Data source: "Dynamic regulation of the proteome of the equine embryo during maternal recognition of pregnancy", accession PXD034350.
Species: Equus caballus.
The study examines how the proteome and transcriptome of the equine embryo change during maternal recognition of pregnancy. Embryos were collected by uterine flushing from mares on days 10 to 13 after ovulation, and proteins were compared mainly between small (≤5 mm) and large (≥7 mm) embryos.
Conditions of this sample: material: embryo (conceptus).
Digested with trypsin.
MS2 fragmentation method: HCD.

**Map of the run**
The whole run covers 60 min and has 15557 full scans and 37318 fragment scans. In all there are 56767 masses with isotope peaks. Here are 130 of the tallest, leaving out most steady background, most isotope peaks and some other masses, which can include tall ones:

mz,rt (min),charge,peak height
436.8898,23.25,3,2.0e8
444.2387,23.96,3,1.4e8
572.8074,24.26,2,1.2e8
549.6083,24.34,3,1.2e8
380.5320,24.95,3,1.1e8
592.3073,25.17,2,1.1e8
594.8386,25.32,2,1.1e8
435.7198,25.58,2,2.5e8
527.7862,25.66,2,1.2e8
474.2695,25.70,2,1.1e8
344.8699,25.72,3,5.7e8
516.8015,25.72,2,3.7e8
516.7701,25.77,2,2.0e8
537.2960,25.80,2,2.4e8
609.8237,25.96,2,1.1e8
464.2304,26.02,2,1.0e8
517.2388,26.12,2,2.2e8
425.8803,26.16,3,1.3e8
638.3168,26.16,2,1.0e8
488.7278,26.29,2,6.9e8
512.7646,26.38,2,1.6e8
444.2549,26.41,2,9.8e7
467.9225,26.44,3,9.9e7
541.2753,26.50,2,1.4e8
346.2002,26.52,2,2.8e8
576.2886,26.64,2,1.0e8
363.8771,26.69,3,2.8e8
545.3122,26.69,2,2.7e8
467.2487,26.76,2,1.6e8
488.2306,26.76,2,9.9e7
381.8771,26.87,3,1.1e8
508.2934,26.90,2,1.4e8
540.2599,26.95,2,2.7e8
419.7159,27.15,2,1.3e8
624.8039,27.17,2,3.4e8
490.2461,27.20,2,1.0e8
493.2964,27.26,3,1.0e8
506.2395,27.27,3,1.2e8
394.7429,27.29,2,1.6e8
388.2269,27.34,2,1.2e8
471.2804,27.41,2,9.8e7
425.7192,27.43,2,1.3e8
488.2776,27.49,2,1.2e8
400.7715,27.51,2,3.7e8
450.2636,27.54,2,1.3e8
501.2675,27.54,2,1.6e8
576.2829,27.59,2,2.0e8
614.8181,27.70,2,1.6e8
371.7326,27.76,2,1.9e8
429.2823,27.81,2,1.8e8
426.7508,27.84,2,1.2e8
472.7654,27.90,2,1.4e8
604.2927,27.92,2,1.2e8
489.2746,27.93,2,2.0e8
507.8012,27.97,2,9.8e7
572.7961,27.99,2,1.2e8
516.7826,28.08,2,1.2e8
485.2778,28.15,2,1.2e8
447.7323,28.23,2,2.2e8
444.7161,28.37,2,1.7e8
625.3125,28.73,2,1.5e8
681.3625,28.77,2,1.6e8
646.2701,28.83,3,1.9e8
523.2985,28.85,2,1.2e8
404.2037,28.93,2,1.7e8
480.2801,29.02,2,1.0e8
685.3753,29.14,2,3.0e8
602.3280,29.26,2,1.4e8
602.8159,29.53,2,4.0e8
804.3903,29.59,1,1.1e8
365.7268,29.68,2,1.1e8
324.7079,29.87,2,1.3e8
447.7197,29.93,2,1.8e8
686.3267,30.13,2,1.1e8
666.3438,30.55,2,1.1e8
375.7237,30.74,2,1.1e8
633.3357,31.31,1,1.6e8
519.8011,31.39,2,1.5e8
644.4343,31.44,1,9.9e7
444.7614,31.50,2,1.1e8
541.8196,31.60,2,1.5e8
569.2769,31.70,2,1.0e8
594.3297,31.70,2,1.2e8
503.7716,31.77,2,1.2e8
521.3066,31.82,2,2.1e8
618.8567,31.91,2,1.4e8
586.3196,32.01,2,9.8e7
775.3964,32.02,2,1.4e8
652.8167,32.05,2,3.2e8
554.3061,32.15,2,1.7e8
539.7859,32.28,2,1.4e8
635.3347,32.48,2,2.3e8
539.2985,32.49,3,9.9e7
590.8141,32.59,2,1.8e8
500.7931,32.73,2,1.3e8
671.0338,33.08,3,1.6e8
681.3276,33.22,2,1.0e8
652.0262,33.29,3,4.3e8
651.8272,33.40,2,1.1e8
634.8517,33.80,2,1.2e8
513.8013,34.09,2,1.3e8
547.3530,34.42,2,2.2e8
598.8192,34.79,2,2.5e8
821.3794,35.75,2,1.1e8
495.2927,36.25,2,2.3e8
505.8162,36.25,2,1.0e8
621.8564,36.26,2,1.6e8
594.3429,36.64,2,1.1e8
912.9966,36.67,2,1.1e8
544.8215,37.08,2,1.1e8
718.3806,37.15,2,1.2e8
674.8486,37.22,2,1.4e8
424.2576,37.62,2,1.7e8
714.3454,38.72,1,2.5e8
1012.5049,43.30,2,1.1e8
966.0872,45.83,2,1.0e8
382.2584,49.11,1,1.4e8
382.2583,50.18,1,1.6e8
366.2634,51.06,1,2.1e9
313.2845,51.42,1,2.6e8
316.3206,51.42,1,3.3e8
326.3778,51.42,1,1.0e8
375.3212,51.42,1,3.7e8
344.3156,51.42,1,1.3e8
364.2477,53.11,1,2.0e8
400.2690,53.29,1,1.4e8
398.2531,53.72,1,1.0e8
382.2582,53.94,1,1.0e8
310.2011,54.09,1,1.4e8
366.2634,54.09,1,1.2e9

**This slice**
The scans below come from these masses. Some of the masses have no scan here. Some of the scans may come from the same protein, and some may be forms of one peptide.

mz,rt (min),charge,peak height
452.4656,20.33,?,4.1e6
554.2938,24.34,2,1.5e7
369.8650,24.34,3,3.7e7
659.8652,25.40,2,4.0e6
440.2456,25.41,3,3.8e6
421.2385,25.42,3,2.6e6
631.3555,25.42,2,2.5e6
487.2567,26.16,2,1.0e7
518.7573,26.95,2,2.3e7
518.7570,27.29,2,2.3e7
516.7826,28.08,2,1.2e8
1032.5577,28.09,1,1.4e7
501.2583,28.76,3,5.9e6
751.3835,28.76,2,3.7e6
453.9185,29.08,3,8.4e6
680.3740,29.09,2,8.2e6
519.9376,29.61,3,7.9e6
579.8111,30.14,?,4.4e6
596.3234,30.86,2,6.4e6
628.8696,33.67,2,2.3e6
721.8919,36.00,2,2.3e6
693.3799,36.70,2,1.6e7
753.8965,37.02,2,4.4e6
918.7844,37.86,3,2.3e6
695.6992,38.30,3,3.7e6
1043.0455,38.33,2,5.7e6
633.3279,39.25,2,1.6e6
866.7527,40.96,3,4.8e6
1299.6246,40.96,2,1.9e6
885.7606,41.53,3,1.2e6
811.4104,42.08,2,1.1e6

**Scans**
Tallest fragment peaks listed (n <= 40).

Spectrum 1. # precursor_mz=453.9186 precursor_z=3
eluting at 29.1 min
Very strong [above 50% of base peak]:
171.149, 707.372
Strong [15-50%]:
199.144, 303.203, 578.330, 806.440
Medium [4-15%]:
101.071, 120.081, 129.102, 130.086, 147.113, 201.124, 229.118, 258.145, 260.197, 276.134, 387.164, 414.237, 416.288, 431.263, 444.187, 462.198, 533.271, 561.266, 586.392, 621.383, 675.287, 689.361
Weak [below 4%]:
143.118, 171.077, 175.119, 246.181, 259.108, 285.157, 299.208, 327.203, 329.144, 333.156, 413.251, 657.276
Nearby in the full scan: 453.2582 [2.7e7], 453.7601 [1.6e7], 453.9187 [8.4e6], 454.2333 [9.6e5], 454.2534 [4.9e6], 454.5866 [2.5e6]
Matched peaks: immonium Q at 101.071, y1-H2O at 129.102, y1-NH3 at 130.086, y1 at 147.113, y2 at 260.197, b5-H2O++ at 329.144, y4 at 416.288, y6 at 586.392, b5-H2O at 657.276, b5 at 675.287
Call: [+43.0058]-DMRQTVAVGVIK, 0.35; anything else, 0.65

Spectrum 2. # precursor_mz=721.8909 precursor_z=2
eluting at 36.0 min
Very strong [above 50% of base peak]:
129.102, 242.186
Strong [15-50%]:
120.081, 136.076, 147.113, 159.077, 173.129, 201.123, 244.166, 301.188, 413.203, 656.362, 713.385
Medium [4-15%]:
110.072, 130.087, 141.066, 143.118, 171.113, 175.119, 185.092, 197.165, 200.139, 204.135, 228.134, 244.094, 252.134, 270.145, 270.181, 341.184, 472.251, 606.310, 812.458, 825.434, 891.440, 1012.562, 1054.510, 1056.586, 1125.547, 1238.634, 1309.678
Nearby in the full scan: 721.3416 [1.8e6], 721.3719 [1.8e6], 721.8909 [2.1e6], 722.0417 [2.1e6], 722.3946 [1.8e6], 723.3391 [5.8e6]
Matched peaks: y1-H2O at 129.102, y1-NH3 at 130.087, y1 at 147.113, a2 at 173.129, b2 at 201.123, y2 at 244.166, b4-H2O at 413.203, y6 at 713.385, y7 at 812.458, y9 at 1012.562
Call: SLETSLVPLSD[+57.0215]PK, 0.65; anything else, 0.35

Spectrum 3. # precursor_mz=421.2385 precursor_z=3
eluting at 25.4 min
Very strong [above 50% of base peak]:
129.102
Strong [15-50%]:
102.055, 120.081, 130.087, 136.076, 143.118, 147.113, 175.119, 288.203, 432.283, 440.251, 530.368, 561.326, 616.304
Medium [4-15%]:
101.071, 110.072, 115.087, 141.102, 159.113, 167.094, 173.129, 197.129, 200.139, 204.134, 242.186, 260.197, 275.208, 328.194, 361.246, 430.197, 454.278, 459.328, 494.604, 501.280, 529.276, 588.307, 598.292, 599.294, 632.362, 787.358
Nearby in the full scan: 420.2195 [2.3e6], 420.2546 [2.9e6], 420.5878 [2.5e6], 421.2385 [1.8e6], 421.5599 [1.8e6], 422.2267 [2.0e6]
Matched peaks: immonium E at 102.055, y1-H2O at 129.102, y1-NH3 at 130.087, y1 at 147.113, y2-H2O at 242.186, y2 at 260.197, y3 at 361.246, y4 at 432.283, y5 at 561.326, y6 at 632.362
Call: TKEIGTAEATLK, 0.99
Looks chimeric with: ERSGVSLAALKK [z=3] - y2 at 275.208, y4 at 459.328, b5 at 529.276, y5 at 530.368, b6 at 616.304

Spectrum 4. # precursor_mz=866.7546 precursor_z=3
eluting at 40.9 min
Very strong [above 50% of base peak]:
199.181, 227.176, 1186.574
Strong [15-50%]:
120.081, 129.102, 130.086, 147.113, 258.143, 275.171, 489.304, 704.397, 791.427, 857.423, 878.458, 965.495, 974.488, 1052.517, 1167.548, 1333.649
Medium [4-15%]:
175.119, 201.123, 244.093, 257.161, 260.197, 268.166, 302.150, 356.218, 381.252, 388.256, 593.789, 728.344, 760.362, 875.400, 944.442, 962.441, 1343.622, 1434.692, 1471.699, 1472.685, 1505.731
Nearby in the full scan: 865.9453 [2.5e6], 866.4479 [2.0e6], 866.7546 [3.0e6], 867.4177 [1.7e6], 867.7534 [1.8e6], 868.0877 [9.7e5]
Matched peaks: immonium F at 120.081, y1-H2O at 129.102, y1-NH3 at 130.086, y1 at 147.113, a2 at 199.181, int SL at 201.123, b2 at 227.176, int GDA at 244.093, y2-H2O at 257.161, y2-NH3 at 258.143, y2 at 275.171, b3 at 356.218, y3 at 388.256, y4 at 489.304, y6 at 704.397, b7 at 728.344, y7 at 791.427, y8 at 878.458, b9-H2O at 944.442, b9 at 962.441, y9 at 965.495, y10 at 1052.517, y11 at 1167.548, y13-H2O at 1333.649
Call: LLEAGEDFSLGDALDSSSSSQTIQK, 0.99

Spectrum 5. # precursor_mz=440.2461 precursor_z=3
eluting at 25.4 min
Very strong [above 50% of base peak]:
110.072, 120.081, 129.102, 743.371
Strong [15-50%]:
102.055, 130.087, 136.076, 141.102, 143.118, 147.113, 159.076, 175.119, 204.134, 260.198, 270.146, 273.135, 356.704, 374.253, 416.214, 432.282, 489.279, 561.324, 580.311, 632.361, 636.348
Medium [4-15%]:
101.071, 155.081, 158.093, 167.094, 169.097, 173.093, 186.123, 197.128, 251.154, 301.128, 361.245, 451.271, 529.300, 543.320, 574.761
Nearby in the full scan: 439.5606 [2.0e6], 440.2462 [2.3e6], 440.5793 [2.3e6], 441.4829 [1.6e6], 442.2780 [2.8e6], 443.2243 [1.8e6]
Relative to scan 3, this peptide measures about 57.02 Da heavier. Shared peaks include that scan's y1, y2, y3, y4, y5 and y6.
Matched peaks: immonium E at 102.055, y1-H2O at 129.102, y1-NH3 at 130.087, y1 at 147.113, b1 at 159.076, y2 at 260.198, b2-NH3 at 270.146, y3 at 361.245, b3 at 416.214, y4 at 432.282, b4 at 529.300, y5 at 561.324, y6 at 632.361
Call: [+57.0215]-TKEIGTAEATLK, 0.80; anything else, 0.20

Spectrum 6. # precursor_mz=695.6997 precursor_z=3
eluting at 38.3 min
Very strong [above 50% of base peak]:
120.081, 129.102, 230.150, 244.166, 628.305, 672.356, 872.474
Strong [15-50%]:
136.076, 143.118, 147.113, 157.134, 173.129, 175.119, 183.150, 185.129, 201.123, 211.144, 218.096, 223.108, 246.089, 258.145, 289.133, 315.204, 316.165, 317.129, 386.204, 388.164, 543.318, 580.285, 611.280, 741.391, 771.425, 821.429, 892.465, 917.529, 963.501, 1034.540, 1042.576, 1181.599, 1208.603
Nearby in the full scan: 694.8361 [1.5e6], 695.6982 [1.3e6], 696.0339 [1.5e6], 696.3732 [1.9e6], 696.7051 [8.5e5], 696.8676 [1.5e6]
Matched peaks: y1-H2O at 129.102, y1 at 147.113, int TV-CO at 173.129, int TV at 201.123, a2 at 230.150, y2 at 244.166, b2 at 258.145, y3 at 315.204, b3 at 386.204, y5 at 543.318, b5-NH3 at 611.280, b5 at 628.305, y6 at 672.356, b6 at 741.391, y7 at 771.425, y8 at 872.474, y10 at 1042.576
Call: [+57.0215]-SLQNQITNSGLTVELDAPK, 0.60; anything else, 0.40

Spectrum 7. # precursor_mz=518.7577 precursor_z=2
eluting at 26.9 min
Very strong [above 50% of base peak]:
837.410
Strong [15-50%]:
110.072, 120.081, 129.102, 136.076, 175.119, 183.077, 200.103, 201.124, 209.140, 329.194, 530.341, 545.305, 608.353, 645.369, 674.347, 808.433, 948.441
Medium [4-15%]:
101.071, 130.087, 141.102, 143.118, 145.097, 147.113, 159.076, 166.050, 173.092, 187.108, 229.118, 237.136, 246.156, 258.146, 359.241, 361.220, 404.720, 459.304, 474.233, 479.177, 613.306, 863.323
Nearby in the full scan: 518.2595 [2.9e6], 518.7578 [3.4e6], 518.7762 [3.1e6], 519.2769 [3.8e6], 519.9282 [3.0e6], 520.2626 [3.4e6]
Matched peaks: immonium Q at 101.071, immonium Y at 136.076, y1 at 175.119, b2-NH3 at 183.077, b2 at 200.103, y2 at 246.156, y3 at 359.241, y7-H2O++ at 474.233, int YEE[+57.0215] at 479.177, y4 at 545.305, y5 at 674.347, y6 at 837.410, y7-NH3 at 948.441
Call: AQYEE[+57.0215]LAR, 0.70; AQYEE[+57.0215]IAR, 0.05; anything else, 0.25
I/L variants: identical fragment masses.

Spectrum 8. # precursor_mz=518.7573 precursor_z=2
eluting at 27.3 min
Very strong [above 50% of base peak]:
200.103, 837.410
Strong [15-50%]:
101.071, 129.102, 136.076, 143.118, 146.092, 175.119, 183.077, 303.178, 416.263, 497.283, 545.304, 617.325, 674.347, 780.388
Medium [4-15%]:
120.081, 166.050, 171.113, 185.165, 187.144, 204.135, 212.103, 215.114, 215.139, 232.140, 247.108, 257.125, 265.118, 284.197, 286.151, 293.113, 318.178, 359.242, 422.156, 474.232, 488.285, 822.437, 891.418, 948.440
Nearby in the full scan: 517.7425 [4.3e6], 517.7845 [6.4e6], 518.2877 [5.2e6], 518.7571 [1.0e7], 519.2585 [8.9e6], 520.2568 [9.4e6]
Matched peaks: no assignments
Call: no confident match

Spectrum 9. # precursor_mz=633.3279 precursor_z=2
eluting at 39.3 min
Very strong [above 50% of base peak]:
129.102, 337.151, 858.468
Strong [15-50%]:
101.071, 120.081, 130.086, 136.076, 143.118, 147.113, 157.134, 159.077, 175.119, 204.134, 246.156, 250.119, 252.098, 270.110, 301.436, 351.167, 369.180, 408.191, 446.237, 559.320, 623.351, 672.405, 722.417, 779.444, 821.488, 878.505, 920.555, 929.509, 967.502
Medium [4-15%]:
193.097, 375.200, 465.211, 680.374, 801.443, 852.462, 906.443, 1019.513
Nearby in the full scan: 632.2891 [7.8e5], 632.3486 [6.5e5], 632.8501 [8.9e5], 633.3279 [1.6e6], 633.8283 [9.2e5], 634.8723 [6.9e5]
Matched peaks: immonium Q at 101.071, y1 at 175.119, y2 at 246.156, b3 at 337.151, y3 at 375.200, b4 at 408.191, y4 at 446.237, b5 at 465.211, y5 at 559.320, y6 at 672.405, y7 at 801.443, y8 at 858.468, y9 at 929.509
Call: [-17.0265]-QPQAGELLAEAR, 0.99

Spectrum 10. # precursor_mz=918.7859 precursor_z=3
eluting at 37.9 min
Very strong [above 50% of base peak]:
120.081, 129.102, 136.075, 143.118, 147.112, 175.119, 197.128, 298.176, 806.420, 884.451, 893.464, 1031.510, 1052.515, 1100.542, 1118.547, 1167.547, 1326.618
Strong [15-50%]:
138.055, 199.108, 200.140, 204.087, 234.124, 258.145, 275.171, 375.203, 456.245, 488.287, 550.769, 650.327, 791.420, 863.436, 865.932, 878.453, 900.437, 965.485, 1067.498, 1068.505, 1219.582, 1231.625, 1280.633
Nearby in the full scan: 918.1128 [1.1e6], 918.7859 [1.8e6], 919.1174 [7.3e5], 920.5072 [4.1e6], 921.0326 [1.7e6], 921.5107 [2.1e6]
Compared with scan 4, the neutral mass is about 156.09 Da heavier. Recurring here: that scan's y1, y2, y7, y8, y9, y10 and y11. Shifted by that mass: that scan's b7 to 884.451 (b8 here), b9 to 1118.547 (b10 here).
Matched peaks: immonium F at 120.081, y1-H2O at 129.102, y1 at 147.112, y2-NH3 at 258.145, y2 at 275.171, b10-H2O++ at 550.769, y7 at 791.420, y8 at 878.453, b8 at 884.451, y9 at 965.485, b9 at 1031.510, y10 at 1052.515, b10-H2O at 1100.542, b10 at 1118.547, y11 at 1167.547, b11 at 1231.625, y12 at 1280.633
Call: RLLEAGEDFSLGDALDSSSSSQTIQK, 0.90

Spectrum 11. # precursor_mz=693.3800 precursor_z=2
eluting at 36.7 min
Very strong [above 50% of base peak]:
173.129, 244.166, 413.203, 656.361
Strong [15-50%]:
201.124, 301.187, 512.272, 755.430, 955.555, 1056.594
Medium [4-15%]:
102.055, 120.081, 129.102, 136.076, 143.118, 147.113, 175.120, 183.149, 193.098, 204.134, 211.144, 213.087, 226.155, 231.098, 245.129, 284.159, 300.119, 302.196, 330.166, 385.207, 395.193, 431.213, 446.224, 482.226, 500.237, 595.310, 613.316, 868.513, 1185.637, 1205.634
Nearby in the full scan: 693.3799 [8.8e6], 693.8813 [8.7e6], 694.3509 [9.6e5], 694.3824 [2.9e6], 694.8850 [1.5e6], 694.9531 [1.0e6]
Matched peaks: immonium E at 102.055, y1-H2O at 129.102, y1 at 147.113, a2 at 173.129, int PL-CO at 183.149, b2 at 201.124, int PL at 211.144, int DP at 213.087, y2-H2O at 226.155, int ET at 231.098, y2 at 244.166, int SDP at 300.119, b3 at 330.166, b4-H2O at 413.203, b4 at 431.213, y4 at 446.224, b5-H2O at 500.237, b6-H2O at 613.316, y6 at 656.361, y7 at 755.430, y8 at 868.513, y9 at 955.555, y10 at 1056.594, y11 at 1185.637
Call: SLETSLVPLSDPK, 0.99

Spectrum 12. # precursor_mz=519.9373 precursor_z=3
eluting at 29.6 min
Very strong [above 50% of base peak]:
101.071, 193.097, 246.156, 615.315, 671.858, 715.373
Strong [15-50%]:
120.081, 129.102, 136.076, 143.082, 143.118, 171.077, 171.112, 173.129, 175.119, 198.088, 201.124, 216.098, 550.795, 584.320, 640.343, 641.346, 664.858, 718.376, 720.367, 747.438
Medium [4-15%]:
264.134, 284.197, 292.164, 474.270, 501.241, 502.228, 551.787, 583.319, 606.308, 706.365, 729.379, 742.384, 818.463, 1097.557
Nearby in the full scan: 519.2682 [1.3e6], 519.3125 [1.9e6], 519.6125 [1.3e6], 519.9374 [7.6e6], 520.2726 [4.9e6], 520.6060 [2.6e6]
Matched peaks: no assignments
Call: no peptide assigned

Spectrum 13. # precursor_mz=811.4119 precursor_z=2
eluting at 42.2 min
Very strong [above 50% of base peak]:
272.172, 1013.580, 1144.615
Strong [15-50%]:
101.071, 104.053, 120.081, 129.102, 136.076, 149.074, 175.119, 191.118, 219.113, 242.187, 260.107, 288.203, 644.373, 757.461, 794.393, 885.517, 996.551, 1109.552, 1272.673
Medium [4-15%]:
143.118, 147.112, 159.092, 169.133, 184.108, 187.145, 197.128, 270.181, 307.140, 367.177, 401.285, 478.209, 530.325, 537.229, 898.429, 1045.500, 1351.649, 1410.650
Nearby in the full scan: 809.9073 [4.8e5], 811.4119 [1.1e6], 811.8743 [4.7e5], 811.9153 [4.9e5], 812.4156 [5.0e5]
Matched peaks: immonium Q at 101.071, immonium M at 104.053, immonium F at 120.081, y1 at 175.119, a2 at 191.118, b2 at 219.113, int MQ at 260.107, y2 at 288.203, y3 at 401.285, b4 at 478.209, y4 at 530.325, y5 at 644.373, y6 at 757.461, y7 at 885.517, y8-NH3 at 996.551, y8 at 1013.580, y9 at 1144.615, y10 at 1272.673
Call: FAMQMQQLNEILR, 0.99

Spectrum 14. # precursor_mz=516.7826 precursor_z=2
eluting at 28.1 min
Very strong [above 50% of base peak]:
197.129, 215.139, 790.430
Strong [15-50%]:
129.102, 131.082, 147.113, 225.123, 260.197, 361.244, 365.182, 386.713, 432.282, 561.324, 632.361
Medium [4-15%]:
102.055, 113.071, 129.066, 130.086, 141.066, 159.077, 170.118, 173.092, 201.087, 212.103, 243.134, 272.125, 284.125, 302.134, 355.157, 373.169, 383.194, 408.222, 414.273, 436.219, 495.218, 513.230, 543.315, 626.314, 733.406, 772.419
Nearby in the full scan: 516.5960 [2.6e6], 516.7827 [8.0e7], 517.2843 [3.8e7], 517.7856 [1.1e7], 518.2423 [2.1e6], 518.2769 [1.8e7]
Compared with scan 3, the neutral mass is about 229.14 Da lighter. The peaks in common include that scan's y1, y2, y3, y4, y5 and y6.
Matched peaks: a1 at 102.055, y1-H2O at 129.102, y1-NH3 at 130.086, int GT-CO at 131.082, int GT-H2O at 141.066, y1 at 147.113, int GT at 159.077, int TA at 173.092, int AE at 201.087, a2 at 215.139, b2-H2O at 225.123, b2 at 243.134, y2 at 260.197, int AEA at 272.125, int TAE-H2O at 284.125, int TAE at 302.134, y3 at 361.244, int TAEA at 373.169, b4-H2O at 383.194, y8-H2O++ at 386.713, y4-H2O at 414.273, y4 at 432.282, y5-H2O at 543.315, y5 at 561.324, y6 at 632.361, y7 at 733.406, y8-H2O at 772.419, y8 at 790.430
Call: EIGTAEATLK, 0.99

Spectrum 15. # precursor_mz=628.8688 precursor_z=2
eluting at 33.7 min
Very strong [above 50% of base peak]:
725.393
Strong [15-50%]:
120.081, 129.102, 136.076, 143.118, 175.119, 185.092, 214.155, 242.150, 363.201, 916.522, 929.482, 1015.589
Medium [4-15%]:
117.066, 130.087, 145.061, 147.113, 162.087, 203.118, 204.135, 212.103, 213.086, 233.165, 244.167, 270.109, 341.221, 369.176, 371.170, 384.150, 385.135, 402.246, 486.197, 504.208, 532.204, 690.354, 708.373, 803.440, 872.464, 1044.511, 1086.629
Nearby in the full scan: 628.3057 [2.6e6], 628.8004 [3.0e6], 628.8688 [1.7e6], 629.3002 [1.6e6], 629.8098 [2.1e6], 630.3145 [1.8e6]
Matched peaks: a1 at 143.118, y1 at 175.119, a2 at 214.155, b2 at 242.150, b3 at 341.221, y6 at 690.354, y7 at 803.440, y8 at 916.522, y9 at 1015.589, y10 at 1086.629
Call: [+57.0215]-LAVLITNSNVR, 0.85; anything else, 0.15

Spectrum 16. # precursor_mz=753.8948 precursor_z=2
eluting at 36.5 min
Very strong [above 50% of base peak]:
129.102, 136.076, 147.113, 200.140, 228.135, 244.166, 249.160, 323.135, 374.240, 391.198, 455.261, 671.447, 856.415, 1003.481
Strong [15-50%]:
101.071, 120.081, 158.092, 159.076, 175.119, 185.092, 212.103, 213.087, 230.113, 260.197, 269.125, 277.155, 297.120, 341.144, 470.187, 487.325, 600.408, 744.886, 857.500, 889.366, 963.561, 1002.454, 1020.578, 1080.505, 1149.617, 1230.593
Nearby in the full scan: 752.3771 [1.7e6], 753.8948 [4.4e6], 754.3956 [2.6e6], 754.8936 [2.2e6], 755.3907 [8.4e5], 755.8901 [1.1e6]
Matched peaks: a1 at 101.071, y1-H2O at 129.102, immonium Y at 136.076, y1 at 147.113, int LN-CO at 200.140, b2-H2O at 212.103, b2-NH3 at 213.087, int LN at 228.135, b2 at 230.113, y2 at 260.197, b3-NH3 at 341.144, y3 at 374.240, b4-NH3 at 470.187, y4 at 487.325, y5 at 600.408, y6 at 671.447, precursor-H2O++ at 744.886, b7-H2O at 889.366, b8-H2O at 1002.454, y8 at 1020.578, y9 at 1149.617
Call: QTQEYE[+57.0215]ALLNIK, 0.75; anything else, 0.25

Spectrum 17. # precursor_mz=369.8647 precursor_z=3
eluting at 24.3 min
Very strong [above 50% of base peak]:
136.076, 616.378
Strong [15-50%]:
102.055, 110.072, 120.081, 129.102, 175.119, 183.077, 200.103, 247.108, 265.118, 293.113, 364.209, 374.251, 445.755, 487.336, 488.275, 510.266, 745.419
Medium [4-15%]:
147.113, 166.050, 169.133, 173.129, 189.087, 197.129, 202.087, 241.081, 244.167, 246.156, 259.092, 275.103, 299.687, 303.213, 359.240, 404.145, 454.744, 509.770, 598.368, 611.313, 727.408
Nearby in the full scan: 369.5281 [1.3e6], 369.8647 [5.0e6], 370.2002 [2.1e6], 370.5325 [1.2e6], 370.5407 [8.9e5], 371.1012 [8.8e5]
Matched peaks: immonium E at 102.055, y1-H2O at 129.102, immonium Y at 136.076, y1 at 147.113, b2-NH3 at 183.077, b2 at 200.103, int EE-H2O at 241.081, int EE at 259.092, int YE-CO at 265.118, int YE-H2O at 275.103, int YE at 293.113, y5-H2O++ at 299.687, y2 at 303.213, y6-H2O++ at 364.209, y3 at 374.251, y7++ at 454.744, y4 at 487.336, y8-H2O++ at 509.770, y8-NH3++ at 510.266, y5-H2O at 598.368, y5 at 616.378, y6-H2O at 727.408, y6 at 745.419
Call: AQYEELARK, 0.90; AQYEEIARK, 0.05
I/L variants: identical fragment masses.

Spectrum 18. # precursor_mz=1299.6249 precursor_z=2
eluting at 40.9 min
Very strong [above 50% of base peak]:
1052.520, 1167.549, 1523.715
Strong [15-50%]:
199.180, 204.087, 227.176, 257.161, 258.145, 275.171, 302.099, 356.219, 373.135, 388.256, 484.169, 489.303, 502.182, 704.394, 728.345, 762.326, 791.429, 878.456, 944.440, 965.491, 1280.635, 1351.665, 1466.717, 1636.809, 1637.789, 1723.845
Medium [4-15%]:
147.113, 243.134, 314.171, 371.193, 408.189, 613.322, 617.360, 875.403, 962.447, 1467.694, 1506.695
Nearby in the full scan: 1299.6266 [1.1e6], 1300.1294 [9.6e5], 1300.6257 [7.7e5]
The same neutral mass as scan 4, at another charge and at about the same time. Recurring here: that scan's y3, y4, y6, y7, y8, y9, y10 and y11.
Matched peaks: y1 at 147.113, a2 at 199.180, b2 at 227.176, int LE at 243.134, y2-H2O at 257.161, y2-NH3 at 258.145, y2 at 275.171, int GED at 302.099, int LEA at 314.171, b3 at 356.219, int LEAG at 371.193, int AGED at 373.135, y3 at 388.256, y4 at 489.303, b6 at 613.322, y5 at 617.360, y6 at 704.394, b7 at 728.345, y7 at 791.429, b8 at 875.403, y8 at 878.456, b9-H2O at 944.440, b9 at 962.447, y9 at 965.491, y10 at 1052.520, y11 at 1167.549, y12 at 1280.635, y13 at 1351.665, y14 at 1466.717, y15-NH3 at 1506.695, y15 at 1523.715, y16 at 1636.809, y17 at 1723.845
Call: LLEAGEDFSLGDALDSSSSSQTIQK, 0.99

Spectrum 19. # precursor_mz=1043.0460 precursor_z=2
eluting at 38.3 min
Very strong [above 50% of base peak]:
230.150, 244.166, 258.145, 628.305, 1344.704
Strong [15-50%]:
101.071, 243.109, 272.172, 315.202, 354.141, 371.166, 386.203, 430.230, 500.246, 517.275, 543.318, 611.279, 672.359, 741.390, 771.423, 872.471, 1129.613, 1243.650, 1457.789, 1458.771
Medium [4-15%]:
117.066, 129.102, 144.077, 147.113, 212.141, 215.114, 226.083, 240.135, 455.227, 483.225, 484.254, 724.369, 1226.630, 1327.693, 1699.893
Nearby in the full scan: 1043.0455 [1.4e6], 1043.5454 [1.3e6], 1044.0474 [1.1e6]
Matched peaks: immonium Q at 101.071, a1 at 117.066, y1-H2O at 129.102, y1 at 147.113, int QN-CO at 215.114, a2 at 230.150, b2-H2O at 240.135, int QN at 243.109, y2 at 244.166, b2 at 258.145, y3 at 315.202, int QNQ at 371.166, b3 at 386.203, y4 at 430.230, b4-NH3 at 483.225, int LQNQ at 484.254, b4 at 500.246, y5 at 543.318, b5-NH3 at 611.279, b5 at 628.305, y6 at 672.359, b6-NH3 at 724.369, b6 at 741.390, y7 at 771.423, y8 at 872.471, y11 at 1129.613, y12-NH3 at 1226.630, y12 at 1243.650, y13 at 1344.704, y14 at 1457.789, y16 at 1699.893
Call: [+57.0215]-SLQNQITNSGLTVELDAPK, 0.65; anything else, 0.35

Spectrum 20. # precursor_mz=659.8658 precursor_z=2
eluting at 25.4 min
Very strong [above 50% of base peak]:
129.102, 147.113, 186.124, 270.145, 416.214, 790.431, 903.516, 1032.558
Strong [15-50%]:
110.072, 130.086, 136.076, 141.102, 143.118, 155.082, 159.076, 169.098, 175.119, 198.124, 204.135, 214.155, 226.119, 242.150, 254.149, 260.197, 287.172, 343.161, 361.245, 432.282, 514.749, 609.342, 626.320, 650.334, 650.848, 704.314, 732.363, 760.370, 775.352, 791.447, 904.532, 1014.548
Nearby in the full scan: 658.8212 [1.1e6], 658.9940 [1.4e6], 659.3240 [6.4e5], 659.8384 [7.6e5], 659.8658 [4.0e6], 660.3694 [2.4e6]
Compared with scan 3, this peptide measures about 57.02 Da heavier. Recurring here: scan 3's y1, y2, y3 and y4.
Matched peaks: y1-H2O at 129.102, y1-NH3 at 130.086, y1 at 147.113, b1 at 159.076, y2 at 260.197, b2-NH3 at 270.145, b2 at 287.172, y3 at 361.245, b3 at 416.214, y4 at 432.282, y8 at 790.431, y9 at 903.516, y10-H2O at 1014.548, y10 at 1032.558
Call: [+57.0215]-TKEIGTAEATLK, 0.60; TK[+57.0215]EIGTAEATLK, 0.15; anything else, 0.25
Positional isomers that this scan does not fully resolve.

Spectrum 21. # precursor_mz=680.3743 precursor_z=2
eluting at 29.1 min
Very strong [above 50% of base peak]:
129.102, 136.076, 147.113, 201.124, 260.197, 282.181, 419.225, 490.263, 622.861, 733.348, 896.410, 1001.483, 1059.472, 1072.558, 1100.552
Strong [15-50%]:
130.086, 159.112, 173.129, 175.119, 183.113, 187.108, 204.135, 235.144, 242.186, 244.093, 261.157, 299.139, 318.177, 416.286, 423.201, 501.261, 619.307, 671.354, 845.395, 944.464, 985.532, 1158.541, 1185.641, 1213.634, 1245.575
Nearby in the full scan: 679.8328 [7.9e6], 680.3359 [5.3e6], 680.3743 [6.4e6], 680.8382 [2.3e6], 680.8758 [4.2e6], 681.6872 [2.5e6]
Matched peaks: no assignments
Call: no reliable match

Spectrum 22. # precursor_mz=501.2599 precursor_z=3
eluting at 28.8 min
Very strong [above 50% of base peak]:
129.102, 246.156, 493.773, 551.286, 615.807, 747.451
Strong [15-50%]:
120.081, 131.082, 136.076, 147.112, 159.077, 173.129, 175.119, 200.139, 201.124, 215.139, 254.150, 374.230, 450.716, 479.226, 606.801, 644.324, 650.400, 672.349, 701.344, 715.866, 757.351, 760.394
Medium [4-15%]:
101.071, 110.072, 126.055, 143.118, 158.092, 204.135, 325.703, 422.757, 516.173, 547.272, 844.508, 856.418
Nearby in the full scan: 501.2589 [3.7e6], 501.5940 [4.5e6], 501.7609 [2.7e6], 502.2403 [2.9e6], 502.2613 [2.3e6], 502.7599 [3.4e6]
Matched peaks: a2 at 131.082, y1-NH3 at 158.092, b2 at 159.077, int SL-CO at 173.129, y1 at 175.119, int SL at 201.124, y2 at 246.156, b3-H2O at 254.150, y8++ at 493.773, y9++ at 551.286, y10-H2O++ at 606.801, y10++ at 615.807, y11++ at 672.349, y12++ at 715.866
Call: ASLEN[+0.9840]NLREVEAR, 0.95

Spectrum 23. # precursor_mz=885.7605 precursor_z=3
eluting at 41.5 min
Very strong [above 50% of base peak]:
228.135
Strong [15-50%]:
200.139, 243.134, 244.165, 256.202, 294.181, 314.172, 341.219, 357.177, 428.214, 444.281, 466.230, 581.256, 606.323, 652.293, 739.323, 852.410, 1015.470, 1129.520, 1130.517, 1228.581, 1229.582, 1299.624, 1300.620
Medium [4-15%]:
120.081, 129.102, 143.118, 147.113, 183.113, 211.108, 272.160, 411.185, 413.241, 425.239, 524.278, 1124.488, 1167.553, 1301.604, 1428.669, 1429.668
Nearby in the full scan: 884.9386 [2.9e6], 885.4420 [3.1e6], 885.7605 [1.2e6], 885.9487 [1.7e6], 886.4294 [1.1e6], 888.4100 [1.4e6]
Matched peaks: immonium F at 120.081, y1-H2O at 129.102, a1 at 143.118, y1 at 147.113, a2 at 256.202, b3 at 413.241, y11 at 1167.553
Call: [+57.0215]-LLEAGEDFSLGDALDSSSSSQTIQK, 0.20; LLE[+57.0215]AGEDFSLGDALDSSSSSQTIQK, 0.15; anything else, 0.65
Positional isomers that this scan does not fully resolve.

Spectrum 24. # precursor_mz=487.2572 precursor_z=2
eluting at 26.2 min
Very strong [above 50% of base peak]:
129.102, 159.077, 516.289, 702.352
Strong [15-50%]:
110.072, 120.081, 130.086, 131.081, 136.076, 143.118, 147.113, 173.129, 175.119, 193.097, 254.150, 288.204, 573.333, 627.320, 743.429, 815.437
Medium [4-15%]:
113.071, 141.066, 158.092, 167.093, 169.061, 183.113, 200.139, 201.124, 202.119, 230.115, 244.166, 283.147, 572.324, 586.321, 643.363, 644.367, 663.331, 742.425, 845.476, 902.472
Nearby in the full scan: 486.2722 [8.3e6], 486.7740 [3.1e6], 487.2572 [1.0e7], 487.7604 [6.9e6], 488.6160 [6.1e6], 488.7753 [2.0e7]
Matched peaks: a2 at 131.081, b2-H2O at 141.066, y1-NH3 at 158.092, b2 at 159.077, int SL-CO at 173.129, y1 at 175.119, int SL-H2O at 183.113, int SL at 201.124, a3 at 244.166, b3-H2O at 254.150, y2 at 288.204, y4 at 516.289, y5 at 702.352, y6 at 815.437, y7 at 902.472
Call: ASLE[+57.0215]NNLR, 0.90

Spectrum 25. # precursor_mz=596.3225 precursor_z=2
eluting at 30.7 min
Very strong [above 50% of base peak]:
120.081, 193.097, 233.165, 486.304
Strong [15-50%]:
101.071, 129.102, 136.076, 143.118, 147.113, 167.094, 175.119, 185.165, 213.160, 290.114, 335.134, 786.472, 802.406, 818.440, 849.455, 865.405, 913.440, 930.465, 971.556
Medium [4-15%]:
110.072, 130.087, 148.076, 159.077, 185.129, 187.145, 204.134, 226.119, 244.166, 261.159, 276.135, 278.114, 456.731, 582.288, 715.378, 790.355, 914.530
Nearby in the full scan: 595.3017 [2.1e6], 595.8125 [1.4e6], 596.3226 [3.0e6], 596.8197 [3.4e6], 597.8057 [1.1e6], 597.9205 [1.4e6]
Matched peaks: immonium Q at 101.071, y1-H2O at 129.102, y1-NH3 at 130.087, immonium Y at 136.076, y1 at 147.113, a1 at 193.097, int GAP at 226.119, b2 at 278.114, b3 at 335.134, y7 at 786.472, y9 at 914.530, y10 at 971.556
Call: [+57.0215]-YGGAPQSLTLK, 0.85; anything else, 0.15

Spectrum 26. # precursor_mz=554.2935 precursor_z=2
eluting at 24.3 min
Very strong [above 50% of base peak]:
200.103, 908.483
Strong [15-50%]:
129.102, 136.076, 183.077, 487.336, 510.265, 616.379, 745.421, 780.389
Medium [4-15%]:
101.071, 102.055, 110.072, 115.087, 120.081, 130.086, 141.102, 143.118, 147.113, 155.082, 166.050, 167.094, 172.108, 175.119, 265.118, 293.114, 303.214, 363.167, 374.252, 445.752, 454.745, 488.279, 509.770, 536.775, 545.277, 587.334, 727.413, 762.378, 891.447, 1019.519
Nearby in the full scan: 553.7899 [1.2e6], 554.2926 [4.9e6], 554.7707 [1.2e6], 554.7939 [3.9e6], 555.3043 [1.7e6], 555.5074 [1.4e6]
The same neutral mass as scan 17, at another charge and at about the same time. Recurring here: that scan's b2, y1, y2, y3, y4, y5, y6 and y7++.
Matched peaks: immonium Q at 101.071, immonium E at 102.055, y1-H2O at 129.102, y1-NH3 at 130.086, immonium Y at 136.076, y1 at 147.113, a2 at 172.108, b2-NH3 at 183.077, b2 at 200.103, int YE-CO at 265.118, int YE at 293.114, y2 at 303.214, b3 at 363.167, y3 at 374.252, y7++ at 454.745, y4 at 487.336, y8-H2O++ at 509.770, y8-NH3++ at 510.265, y5 at 616.379, y6-H2O at 727.413, y6 at 745.421, y7 at 908.483, y8-NH3 at 1019.519
Call: AQYEELARK, 0.90; AQYEEIARK, 0.05
I/L variants: identical fragment masses.

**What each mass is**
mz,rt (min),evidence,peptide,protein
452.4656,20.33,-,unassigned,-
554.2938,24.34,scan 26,AQYEELARK,KRT18 (or a close relative)
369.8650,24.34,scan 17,AQYEELARK,KRT18 (or a close relative)
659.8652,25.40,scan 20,[+57.0215]-TKEIGTAEATLK (uncertain),"KRT18 (or a close relative), if the peptide is right"
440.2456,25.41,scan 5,[+57.0215]-TKEIGTAEATLK (uncertain),"KRT18 (or a close relative), if the peptide is right"
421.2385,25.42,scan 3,TKEIGTAEATLK,KRT18 (or a close relative)
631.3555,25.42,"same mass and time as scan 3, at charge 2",TKEIGTAEATLK,KRT18 (or a close relative)
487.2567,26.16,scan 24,ASLE[+57.0215]NNLR,KRT18 (or a close relative)
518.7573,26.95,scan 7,AQYEE[+57.0215]LAR (uncertain),"KRT18 (or a close relative), if the peptide is right"
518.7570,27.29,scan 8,unassigned,-
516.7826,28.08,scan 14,EIGTAEATLK,KRT18 (or a close relative)
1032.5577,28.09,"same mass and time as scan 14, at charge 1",EIGTAEATLK,KRT18 (or a close relative)
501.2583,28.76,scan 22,ASLEN[+0.9840]NLREVEAR,KRT18 (or a close relative)
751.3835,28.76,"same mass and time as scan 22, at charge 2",ASLEN[+0.9840]NLREVEAR,KRT18 (or a close relative)
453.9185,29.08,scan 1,[+43.0058]-DMRQTVAVGVIK (only a guess),"EEF1A1, if the peptide is right"
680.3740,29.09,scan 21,unassigned,-
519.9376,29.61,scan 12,unassigned,-
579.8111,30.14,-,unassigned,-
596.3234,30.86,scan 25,[+57.0215]-YGGAPQSLTLK,AP2A1
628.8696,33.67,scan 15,[+57.0215]-LAVLITNSNVR,GALK1
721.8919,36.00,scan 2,SLETSLVPLSD[+57.0215]PK (uncertain),"GALK1, if the peptide is right"
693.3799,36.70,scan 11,SLETSLVPLSDPK,GALK1
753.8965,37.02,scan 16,QTQEYE[+57.0215]ALLNIK (uncertain),"KRT18 (or a close relative), if the peptide is right"
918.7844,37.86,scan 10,RLLEAGEDFSLGDALDSSSSSQTIQK,KRT18 (or a close relative)
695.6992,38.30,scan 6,[+57.0215]-SLQNQITNSGLTVELDAPK (uncertain),"KRT18 (or a close relative), if the peptide is right"
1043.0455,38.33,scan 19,[+57.0215]-SLQNQITNSGLTVELDAPK (uncertain),"KRT18 (or a close relative), if the peptide is right"
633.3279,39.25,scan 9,[-17.0265]-QPQAGELLAEAR,GALK1
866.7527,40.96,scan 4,LLEAGEDFSLGDALDSSSSSQTIQK,KRT18 (or a close relative)
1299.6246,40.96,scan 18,LLEAGEDFSLGDALDSSSSSQTIQK,KRT18 (or a close relative)
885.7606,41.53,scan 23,[+57.0215]-LLEAGEDFSLGDALDSSSSSQTIQK (only a guess),"KRT18 (or a close relative), if the peptide is right"
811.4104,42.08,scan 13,FAMQMQQLNEILR,KRT18 (or a close relative)

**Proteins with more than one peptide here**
- Scans 3, 4, 10, 13, 14, 17, 18, 22, 24 and 26: 8 peptides of Keratin 18 (KRT18, A0A9L0QY80). These scans cover residues 262-270, 294-305, 326-351 and 390-415 of its 438 residues. Scans 5, 6, 7, 16, 19, 20 and 23 may belong here too.
- Scans 9, 11 and 15: 3 peptides of Galactokinase 1 (GALK1, F7DHW2). These scans cover residues 6-17 and 205-228 of its 455 residues. Scan 2 may belong here too.